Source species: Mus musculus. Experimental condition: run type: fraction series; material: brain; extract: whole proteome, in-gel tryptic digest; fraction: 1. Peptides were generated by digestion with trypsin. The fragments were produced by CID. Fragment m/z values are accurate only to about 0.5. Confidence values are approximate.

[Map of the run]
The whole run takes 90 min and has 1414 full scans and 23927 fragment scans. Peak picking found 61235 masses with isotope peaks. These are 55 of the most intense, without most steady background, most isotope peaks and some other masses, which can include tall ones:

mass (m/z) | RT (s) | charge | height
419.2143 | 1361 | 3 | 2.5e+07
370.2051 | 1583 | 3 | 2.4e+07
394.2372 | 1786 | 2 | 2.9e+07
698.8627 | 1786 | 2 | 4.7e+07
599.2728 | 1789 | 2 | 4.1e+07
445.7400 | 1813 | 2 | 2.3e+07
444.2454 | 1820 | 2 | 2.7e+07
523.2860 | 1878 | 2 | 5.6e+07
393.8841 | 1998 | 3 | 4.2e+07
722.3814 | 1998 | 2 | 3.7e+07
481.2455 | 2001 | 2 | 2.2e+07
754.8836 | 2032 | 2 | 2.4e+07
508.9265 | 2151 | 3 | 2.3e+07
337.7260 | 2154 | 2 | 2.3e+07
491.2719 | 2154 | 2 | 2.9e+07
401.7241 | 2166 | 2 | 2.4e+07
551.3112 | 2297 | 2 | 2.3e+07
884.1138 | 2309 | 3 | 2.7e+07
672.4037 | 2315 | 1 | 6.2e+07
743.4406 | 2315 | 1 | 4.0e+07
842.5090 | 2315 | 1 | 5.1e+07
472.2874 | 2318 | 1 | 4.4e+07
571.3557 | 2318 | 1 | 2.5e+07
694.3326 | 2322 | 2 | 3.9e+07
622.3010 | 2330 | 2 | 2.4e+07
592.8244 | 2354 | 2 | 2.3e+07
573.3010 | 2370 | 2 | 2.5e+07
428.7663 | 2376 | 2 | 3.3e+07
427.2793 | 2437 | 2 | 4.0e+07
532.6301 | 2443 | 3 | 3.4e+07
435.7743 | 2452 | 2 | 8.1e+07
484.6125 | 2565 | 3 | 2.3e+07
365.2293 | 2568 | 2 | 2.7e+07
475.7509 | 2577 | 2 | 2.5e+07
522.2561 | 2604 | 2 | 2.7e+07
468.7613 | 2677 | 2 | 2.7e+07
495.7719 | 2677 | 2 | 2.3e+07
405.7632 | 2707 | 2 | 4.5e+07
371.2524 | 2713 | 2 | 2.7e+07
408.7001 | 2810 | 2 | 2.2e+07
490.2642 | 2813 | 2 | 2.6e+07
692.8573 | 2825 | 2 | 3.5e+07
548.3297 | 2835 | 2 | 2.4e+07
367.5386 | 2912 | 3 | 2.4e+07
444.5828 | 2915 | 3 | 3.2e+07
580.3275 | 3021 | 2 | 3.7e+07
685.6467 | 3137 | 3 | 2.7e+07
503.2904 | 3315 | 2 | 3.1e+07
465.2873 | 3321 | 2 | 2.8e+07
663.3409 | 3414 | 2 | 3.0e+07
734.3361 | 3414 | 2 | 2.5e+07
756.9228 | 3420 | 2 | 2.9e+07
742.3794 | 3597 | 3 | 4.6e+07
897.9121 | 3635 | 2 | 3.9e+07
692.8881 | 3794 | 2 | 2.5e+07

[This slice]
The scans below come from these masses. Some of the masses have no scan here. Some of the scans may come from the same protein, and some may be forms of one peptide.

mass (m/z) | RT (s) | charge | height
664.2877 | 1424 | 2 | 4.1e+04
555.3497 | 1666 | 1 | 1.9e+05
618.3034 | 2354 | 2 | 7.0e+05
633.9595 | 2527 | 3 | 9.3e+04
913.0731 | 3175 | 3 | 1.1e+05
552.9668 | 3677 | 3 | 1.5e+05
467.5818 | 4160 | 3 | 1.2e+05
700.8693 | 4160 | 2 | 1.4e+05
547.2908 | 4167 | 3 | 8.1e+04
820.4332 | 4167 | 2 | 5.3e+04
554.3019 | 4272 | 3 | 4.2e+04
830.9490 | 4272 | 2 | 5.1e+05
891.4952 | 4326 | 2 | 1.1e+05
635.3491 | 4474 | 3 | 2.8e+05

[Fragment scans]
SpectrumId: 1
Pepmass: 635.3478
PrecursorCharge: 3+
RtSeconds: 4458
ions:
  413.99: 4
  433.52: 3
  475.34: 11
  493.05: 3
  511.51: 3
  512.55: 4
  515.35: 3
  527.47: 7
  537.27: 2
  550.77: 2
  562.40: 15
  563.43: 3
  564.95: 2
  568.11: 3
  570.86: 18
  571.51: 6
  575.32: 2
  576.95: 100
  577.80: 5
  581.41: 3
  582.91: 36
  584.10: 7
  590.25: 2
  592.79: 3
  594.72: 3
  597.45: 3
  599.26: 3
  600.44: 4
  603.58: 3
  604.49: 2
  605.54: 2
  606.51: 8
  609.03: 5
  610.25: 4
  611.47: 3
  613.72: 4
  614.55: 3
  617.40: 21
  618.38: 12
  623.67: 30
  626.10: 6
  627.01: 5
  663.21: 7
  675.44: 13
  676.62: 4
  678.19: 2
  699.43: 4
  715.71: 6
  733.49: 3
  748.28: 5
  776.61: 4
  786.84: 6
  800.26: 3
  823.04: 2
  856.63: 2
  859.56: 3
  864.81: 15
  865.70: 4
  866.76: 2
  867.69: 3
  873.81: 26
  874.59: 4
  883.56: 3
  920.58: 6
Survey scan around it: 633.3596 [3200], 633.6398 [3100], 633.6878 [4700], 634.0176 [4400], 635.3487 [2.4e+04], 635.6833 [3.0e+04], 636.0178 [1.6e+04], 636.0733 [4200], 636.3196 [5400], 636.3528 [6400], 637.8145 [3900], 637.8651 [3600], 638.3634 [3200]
Suggested sequence: ASPSATLAALTGSTISNTLK
Certainty: high
Competing matches: -
Fragment matches: 475.34 [y4+], 515.35 [b6+], 562.40 [y5+], 563.43 [y5+ iso1], 675.44 [y6+], 676.62 [y6+ iso1], 699.43 [b8+], 864.81 [y18-H2O++], 873.81 [y18++], 883.56 [b10+], 920.58 [y9+]

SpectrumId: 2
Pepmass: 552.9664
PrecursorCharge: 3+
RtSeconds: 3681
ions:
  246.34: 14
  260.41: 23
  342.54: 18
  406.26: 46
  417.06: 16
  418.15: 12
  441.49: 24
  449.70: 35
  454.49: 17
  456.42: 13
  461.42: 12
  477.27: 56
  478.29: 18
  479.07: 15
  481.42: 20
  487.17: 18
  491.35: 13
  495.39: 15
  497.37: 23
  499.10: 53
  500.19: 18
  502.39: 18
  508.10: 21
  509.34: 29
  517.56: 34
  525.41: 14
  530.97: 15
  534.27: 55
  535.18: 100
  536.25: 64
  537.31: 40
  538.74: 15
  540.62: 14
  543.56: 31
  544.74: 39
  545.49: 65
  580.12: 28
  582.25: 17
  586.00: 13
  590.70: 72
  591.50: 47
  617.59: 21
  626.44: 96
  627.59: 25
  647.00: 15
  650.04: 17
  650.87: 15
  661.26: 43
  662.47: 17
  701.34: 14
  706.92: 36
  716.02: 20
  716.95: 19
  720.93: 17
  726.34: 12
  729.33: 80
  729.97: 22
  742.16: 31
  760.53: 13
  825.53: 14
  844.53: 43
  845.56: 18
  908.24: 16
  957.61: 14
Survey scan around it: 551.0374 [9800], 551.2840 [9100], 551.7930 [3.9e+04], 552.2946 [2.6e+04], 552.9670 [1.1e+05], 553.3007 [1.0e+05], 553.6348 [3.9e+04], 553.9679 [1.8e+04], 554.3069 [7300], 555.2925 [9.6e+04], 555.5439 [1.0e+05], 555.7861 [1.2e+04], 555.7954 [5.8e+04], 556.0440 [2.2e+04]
Suggested sequence: QKENAAAALVALAC(cam)AR
Certainty: high
Competing matches: -
Fragment matches: 246.34 [y2+], 406.26 [y3+], 449.70 [b9++], 477.27 [y4+], 478.29 [y4+ iso1], 499.10 [b10++], 534.27 [b11++], 590.70 [b12++ or y5+], 626.44 [b13++], 661.26 [y6+], 742.16 [b15++], 760.53 [y7+]

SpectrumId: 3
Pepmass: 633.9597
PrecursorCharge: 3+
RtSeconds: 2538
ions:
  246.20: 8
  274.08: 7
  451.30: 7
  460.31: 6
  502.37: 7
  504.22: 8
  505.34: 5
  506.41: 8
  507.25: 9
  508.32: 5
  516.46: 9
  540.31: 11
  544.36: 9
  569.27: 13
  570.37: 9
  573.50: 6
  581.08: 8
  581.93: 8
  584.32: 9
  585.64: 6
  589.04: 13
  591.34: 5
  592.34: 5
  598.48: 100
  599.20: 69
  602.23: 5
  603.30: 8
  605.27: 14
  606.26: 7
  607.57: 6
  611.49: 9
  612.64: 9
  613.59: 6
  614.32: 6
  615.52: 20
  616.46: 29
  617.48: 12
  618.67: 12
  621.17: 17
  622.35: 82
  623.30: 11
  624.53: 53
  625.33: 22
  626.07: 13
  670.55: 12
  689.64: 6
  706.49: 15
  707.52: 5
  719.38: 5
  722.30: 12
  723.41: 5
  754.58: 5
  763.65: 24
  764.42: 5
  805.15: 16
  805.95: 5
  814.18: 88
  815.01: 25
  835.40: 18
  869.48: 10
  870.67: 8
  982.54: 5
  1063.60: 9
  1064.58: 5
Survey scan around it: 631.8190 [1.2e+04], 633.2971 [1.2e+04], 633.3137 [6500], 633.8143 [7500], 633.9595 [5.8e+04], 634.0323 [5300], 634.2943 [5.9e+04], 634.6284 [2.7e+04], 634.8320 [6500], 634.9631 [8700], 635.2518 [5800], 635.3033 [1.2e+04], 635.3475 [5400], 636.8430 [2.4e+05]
Suggested sequence: C(cam)LTADGHYLYTTNSAGR
Certainty: high
Competing matches: -
Fragment matches: 246.20 [a2+], 274.08 [b2+], 504.22 [y5+], 516.46 [b9++], 573.50 [y10++], 581.08 [y16+++], 589.04 [b10-H2O++], 605.27 [y6+], 606.26 [y6+ iso1], 670.55 [y12++], 706.49 [y7+], 707.52 [y7+ iso1], 763.65 [y14++], 805.15 [y15-H2O++], 814.18 [y15++], 869.48 [y8+], 982.54 [y9+]

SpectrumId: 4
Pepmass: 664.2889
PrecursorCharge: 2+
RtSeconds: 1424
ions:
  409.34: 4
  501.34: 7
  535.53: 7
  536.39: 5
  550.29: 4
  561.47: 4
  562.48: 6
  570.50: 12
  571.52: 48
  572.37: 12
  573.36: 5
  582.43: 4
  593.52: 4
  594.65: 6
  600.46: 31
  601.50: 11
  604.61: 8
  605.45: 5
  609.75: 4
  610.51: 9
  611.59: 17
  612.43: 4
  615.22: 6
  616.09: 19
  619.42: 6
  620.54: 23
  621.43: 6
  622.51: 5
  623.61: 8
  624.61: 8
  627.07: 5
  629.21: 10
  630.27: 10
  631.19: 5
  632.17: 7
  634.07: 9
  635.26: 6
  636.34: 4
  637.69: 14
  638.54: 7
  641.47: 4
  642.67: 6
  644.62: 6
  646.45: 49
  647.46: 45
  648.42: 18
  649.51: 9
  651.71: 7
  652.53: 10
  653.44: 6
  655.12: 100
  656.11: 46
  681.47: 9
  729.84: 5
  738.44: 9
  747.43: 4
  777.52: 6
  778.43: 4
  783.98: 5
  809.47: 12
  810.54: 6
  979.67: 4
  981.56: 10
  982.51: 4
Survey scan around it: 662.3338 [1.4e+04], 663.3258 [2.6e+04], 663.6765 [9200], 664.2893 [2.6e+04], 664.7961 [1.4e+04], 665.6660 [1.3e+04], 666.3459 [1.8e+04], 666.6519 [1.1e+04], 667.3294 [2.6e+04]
Suggested sequence: SVC(cam)GN(deam)QSNAYAR
Certainty: low
Competing matches: SVC(cam)GNQ(deam)SNAYAR (very low)
The fragments leave the site open.
Fragment matches, taking the likeliest candidate: 409.34 [y3+], 501.34 [b5-H2O+], 571.52 [y10++], 629.21 [b6-H2O+], 655.12 [parent-H2O++], 681.47 [y6+], 809.47 [y7+], 810.54 [y7+ iso1], 981.56 [y9+], 982.51 [y9+ iso1]

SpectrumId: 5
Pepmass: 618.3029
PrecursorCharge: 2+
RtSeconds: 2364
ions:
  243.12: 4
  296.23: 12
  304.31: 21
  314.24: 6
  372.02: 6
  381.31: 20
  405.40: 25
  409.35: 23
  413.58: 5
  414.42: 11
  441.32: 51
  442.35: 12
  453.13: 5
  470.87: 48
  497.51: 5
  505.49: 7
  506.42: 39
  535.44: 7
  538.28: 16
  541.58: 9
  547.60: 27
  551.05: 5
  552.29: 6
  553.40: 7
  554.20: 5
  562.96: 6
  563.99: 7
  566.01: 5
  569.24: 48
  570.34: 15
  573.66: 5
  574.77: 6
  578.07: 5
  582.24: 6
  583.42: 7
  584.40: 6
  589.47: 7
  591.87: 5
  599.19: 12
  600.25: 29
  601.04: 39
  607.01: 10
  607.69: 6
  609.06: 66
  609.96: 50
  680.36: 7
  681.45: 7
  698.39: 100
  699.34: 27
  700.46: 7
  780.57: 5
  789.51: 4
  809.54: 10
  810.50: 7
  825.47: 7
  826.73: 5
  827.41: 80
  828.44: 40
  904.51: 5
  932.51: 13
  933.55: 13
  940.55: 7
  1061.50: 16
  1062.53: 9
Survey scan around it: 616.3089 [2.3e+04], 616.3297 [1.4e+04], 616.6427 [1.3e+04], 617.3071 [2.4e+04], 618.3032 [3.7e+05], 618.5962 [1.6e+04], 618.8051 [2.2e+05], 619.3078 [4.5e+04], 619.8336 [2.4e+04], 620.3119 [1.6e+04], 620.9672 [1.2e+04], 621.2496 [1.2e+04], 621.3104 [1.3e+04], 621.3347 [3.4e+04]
Suggested sequence: (pyro)-QLALEEQHER
Certainty: high
Competing matches: -
Fragment matches: 296.23 [b3+], 304.31 [y2+], 381.31 [a4+], 405.40 [y6-H2O++], 409.35 [b4+], 414.42 [y6++], 441.32 [y3+], 442.35 [y3+ iso1], 470.87 [y7++], 506.42 [y8++], 538.28 [b5+], 552.29 [y4-NH3+], 562.96 [y9++], 569.24 [y4+], 570.34 [y4+ iso1], 609.06 [parent-H2O++], 680.36 [y5-H2O+], 681.45 [y5-NH3+], 698.39 [y5+], 699.34 [y5+ iso1], 827.41 [y6+], 828.44 [y6+ iso1], 904.51 [a8+], 932.51 [b8+], 940.55 [y7+], 1061.50 [b9+], 1062.53 [b9+ iso1]

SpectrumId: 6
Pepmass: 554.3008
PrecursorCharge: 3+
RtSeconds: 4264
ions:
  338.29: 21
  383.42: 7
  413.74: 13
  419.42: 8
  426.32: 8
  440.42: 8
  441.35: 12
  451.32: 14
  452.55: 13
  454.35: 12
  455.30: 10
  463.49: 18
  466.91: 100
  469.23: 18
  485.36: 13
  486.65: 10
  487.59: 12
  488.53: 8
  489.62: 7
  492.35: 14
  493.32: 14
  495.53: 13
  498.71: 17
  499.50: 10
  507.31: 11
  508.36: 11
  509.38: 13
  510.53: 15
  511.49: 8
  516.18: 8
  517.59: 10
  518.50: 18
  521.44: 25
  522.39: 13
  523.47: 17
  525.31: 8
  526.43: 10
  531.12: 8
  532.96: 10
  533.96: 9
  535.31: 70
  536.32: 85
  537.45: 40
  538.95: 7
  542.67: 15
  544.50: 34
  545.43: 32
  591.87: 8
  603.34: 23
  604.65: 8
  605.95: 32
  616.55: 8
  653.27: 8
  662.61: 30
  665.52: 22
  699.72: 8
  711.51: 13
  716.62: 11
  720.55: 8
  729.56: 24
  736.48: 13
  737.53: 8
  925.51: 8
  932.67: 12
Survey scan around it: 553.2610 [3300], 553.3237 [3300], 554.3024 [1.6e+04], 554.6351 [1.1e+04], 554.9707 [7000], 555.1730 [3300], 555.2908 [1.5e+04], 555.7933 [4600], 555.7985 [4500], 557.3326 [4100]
Suggested sequence: QTELGSLPVADVLYR
Certainty: high
Competing matches: -
Fragment matches: 338.29 [y2+], 413.74 [b8++], 451.32 [y3+], 454.35 [b4-H2O+ or b9-H2O++], 463.49 [b9++], 466.91 [y8++], 523.47 [y9++], 605.95 [b12++], 662.61 [b13++], 665.52 [y5+], 716.62 [y13++], 729.56 [b7+], 736.48 [y6+], 737.53 [y6+ iso1], 925.51 [b9+], 932.67 [y8+]

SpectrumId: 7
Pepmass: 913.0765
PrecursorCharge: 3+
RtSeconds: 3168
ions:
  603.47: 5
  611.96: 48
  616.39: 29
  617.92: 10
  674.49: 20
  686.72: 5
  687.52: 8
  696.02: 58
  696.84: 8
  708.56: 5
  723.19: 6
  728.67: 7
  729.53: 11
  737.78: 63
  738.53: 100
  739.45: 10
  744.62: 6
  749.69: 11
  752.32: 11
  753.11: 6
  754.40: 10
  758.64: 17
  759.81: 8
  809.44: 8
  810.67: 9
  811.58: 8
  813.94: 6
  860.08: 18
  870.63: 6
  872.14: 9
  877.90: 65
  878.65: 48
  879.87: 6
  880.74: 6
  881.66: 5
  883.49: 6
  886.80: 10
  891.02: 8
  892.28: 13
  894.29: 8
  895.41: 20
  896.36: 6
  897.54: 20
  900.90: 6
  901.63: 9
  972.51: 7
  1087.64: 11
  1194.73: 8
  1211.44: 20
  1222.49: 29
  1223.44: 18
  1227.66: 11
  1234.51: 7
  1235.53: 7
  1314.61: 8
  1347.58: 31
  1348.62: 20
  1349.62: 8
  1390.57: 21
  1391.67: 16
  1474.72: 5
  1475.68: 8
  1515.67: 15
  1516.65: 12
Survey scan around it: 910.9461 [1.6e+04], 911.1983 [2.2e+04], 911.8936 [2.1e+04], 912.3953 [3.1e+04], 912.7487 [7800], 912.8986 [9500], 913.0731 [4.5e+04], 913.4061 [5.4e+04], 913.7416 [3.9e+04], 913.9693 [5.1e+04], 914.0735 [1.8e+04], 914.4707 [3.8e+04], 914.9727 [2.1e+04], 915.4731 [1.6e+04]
Suggested sequence: HIVSWGYEDM(ox)LPAPDSNTGSSSENK
Certainty: fairly high
Competing matches: -
Fragment matches: 611.96 [y12++], 617.92 [b10++], 674.49 [b11++], 696.02 [y14++], 752.32 [y15++], 758.64 [b13++], 809.44 [y8+], 883.49 [y17++], 972.51 [b8+], 1087.64 [b20++], 1194.73 [y22++], 1222.49 [y12+], 1223.44 [y12+ iso1], 1234.51 [b10+], 1235.53 [b10+ iso1], 1347.58 [b11+], 1348.62 [b11+ iso1], 1390.57 [y14+], 1391.67 [y14+ iso1], 1515.67 [b13+], 1516.65 [b13+ iso1]

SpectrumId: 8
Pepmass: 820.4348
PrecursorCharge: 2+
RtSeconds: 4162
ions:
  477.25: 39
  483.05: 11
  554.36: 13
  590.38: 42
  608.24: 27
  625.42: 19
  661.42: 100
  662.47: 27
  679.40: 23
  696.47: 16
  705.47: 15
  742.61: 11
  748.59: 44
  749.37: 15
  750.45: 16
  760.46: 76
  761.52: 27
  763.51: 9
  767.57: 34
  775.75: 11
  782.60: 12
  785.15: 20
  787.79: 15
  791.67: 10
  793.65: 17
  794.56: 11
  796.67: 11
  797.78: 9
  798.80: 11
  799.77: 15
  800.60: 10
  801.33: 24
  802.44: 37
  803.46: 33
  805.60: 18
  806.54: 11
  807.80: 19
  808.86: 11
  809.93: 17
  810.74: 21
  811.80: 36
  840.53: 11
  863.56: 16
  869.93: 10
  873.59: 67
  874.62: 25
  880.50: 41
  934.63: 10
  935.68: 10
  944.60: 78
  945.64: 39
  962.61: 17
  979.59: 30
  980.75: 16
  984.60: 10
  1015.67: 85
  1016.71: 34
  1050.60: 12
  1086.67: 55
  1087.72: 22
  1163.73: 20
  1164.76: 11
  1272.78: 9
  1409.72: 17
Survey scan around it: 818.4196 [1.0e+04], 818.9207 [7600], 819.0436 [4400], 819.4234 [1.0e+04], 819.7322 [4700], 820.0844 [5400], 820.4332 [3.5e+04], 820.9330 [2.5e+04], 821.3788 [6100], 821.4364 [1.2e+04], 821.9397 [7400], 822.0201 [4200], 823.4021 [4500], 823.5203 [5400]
Against scan 2, the neutral mass is about 17.02 Da lighter. Recurring here: that scan's y4+, y6+ and y7+.
Suggested sequence: (pyro)-QKENAAAALVALAC(cam)AR
Certainty: high
Competing matches: -
Fragment matches: 477.25 [y4+], 554.36 [b5+], 590.38 [y5+], 608.24 [b6-NH3+], 625.42 [b6+], 661.42 [y6+], 662.47 [y6+ iso1], 679.40 [b7-NH3+], 696.47 [b7+], 750.45 [b8-NH3+], 760.46 [y7+], 761.52 [y7+ iso1], 767.57 [b8+], 811.80 [parent-H2O++], 863.56 [b9-NH3+], 873.59 [y8+], 874.62 [y8+ iso1], 880.50 [b9+], 944.60 [y9+], 945.64 [y9+ iso1], 962.61 [b10-NH3+], 979.59 [b10+], 980.75 [b10+ iso1], 1015.67 [y10+], 1016.71 [y10+ iso1], 1050.60 [b11+], 1086.67 [y11+], 1087.72 [y11+ iso1], 1163.73 [b12+], 1164.76 [b12+ iso1]

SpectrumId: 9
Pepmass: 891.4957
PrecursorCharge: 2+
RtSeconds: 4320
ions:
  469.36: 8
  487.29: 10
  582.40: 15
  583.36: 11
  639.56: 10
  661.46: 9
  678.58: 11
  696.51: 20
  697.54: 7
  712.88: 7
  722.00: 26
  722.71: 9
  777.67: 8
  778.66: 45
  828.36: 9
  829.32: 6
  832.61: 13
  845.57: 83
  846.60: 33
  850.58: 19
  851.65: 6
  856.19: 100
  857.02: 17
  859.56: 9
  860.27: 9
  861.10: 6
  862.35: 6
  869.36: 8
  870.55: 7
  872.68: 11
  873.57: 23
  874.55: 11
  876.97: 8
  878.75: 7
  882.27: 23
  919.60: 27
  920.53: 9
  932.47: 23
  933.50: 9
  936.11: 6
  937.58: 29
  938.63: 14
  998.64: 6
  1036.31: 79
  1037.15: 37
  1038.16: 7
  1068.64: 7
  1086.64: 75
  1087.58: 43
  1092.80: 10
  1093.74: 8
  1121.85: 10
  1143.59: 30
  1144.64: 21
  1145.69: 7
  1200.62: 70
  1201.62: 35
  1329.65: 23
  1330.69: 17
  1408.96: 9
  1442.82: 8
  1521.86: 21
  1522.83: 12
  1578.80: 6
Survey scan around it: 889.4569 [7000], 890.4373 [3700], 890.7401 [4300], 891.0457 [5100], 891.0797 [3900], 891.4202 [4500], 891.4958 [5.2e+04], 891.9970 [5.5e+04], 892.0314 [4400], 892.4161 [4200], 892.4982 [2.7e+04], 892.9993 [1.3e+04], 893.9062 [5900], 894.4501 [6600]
Suggested sequence: LLLLEGGPGSPSC(pam)LLGGK
Certainty: fairly high
Competing matches: -
Fragment matches: 469.36 [y5-H2O+], 487.29 [y5+], 582.40 [b5+], 639.56 [b6+], 661.46 [y6+], 678.58 [b7-H2O+], 696.51 [b7+], 697.54 [b7+ iso1], 712.88 [y15-H2O++], 722.00 [y15++], 778.66 [y16++], 828.36 [y8-NH3+], 845.57 [y8+], 846.60 [y8+ iso1], 850.58 [b9+], 851.65 [b9+ iso1], 919.60 [b10-H2O+], 920.53 [b10-H2O+ iso1], 932.47 [y9+], 933.50 [y9+ iso1], 937.58 [b10+], 938.63 [b10+ iso1], 1068.64 [y11-H2O+], 1086.64 [y11+], 1087.58 [y11+ iso1], 1143.59 [y12+], 1144.64 [y12+ iso1], 1200.62 [y13+], 1201.62 [y13+ iso1], 1329.65 [y14+], 1330.69 [y14+ iso1], 1442.82 [y15+], 1521.86 [b15+], 1522.83 [b15+ iso1], 1578.80 [b16+]

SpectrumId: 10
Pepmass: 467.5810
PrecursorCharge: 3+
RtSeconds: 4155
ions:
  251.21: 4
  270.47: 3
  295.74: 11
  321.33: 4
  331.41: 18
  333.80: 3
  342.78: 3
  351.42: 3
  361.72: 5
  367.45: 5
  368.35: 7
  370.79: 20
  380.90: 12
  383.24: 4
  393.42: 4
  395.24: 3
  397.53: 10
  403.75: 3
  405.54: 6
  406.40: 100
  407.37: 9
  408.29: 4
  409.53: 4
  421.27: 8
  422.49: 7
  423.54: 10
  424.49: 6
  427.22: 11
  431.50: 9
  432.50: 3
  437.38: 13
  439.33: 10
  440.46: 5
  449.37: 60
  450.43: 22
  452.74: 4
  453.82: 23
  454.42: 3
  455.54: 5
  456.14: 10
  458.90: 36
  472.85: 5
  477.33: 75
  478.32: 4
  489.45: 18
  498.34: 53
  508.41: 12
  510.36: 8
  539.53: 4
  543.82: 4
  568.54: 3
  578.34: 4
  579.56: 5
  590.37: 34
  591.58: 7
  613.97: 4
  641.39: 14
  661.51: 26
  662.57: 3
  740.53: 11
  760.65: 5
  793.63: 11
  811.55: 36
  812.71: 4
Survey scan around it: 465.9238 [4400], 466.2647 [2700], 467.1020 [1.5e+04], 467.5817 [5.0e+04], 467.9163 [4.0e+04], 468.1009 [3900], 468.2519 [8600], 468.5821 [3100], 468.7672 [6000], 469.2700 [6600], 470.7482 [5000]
Against scan 2, this peptide measures about 256.16 Da lighter. Recurring here: that scan's y4+, y6+ and y7+. Moved by the same mass, divided by the ion's charge: that scan's b10++ to 370.79 (b8++ here), b13++ to 498.34 (b11++ here), b15++ to 613.97 (b13++ here).
Suggested sequence: ENAAAALVALAC(cam)AR
Certainty: high
Competing matches: -
Fragment matches: 295.74 [y5++], 331.41 [y6++], 370.79 [b8++], 380.90 [y7++], 397.53 [b9-H2O++], 406.40 [b9++ or y3+], 437.38 [y8++], 439.33 [b5-H2O+], 453.82 [b10-H2O++], 472.85 [y9++], 477.33 [y4+], 478.32 [y4+ iso1], 489.45 [b11-H2O++], 498.34 [b11++], 508.41 [y10++], 510.36 [b6-H2O+], 579.56 [y12++], 590.37 [y5+], 613.97 [b13++], 641.39 [b7+], 661.51 [y6+], 662.57 [y6+ iso1], 740.53 [b8+], 760.65 [y7+], 811.55 [b9+], 812.71 [b9+ iso1]

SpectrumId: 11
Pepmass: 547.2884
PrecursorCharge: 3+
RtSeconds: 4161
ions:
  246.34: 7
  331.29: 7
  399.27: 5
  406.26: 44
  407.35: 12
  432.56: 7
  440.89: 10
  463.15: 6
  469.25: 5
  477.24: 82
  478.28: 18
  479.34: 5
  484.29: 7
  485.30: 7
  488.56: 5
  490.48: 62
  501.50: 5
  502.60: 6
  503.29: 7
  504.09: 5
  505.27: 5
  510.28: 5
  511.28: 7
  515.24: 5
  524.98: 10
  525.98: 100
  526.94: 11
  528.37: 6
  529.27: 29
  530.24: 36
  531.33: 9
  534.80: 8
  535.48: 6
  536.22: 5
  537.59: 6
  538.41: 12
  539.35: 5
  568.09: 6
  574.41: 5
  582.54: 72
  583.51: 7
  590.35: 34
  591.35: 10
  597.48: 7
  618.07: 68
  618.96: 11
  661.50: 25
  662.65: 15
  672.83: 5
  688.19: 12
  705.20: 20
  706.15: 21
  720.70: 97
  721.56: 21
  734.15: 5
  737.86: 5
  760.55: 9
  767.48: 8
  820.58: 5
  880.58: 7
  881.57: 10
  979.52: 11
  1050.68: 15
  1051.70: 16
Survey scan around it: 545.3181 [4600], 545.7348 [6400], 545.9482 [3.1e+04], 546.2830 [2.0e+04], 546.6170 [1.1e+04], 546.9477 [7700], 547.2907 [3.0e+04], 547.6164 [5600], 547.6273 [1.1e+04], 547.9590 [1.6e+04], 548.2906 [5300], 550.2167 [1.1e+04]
The same neutral mass as scan 8, in a different charge state and at about the same time. Recurring here: that scan's b8+, b9+, b10+, b11+, y4+, y5+, y6+ and y7+.
Suggested sequence: (pyro)-QKENAAAALVALAC(cam)AR
Certainty: fairly high
Competing matches: -
Fragment matches: 246.34 [y2+], 331.29 [y6++], 406.26 [y3+], 407.35 [y3+ iso1], 440.89 [b9++], 477.24 [y4+], 478.28 [y4+ iso1], 490.48 [b10++], 525.98 [b11++], 536.22 [b5-H2O+], 582.54 [b12++], 590.35 [y5+], 591.35 [y5+ iso1], 618.07 [b13++], 661.50 [y6+], 760.55 [y7+], 767.48 [b8+], 880.58 [b9+], 979.52 [b10+], 1050.68 [b11+]

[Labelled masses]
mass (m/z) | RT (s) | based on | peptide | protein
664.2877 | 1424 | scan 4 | SVC(cam)GN(deam)QSNAYAR (site uncertain) | Hectd4
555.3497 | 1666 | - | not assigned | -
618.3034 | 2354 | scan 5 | (pyro)-QLALEEQHER | Hectd4
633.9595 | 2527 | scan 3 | C(cam)LTADGHYLYTTNSAGR | Hectd4
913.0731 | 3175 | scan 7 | HIVSWGYEDM(ox)LPAPDSNTGSSSENK | Hectd4
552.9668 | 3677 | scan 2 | QKENAAAALVALAC(cam)AR | Hectd4
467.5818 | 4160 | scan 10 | ENAAAALVALAC(cam)AR | Hectd4
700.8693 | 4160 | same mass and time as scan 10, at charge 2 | ENAAAALVALAC(cam)AR | Hectd4
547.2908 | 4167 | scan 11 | (pyro)-QKENAAAALVALAC(cam)AR | Hectd4
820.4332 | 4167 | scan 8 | (pyro)-QKENAAAALVALAC(cam)AR | Hectd4
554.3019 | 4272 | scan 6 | QTELGSLPVADVLYR | Hectd4
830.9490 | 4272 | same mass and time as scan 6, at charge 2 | QTELGSLPVADVLYR | Hectd4
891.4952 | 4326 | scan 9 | LLLLEGGPGSPSC(pam)LLGGK | Hectd4
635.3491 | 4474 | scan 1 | ASPSATLAALTGSTISNTLK | Hectd4

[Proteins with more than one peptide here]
- Scans 1, 2, 3, 4, 5, 6, 7, 8, 9, 10 and 11: 9 peptides of HECT domain E3 ubiquitin protein ligase 4 (Hectd4, E9Q2E4). These scans cover residues 80-91, 109-118, 220-235, 251-308, 315-331 and 489-508 of its 4418 residues.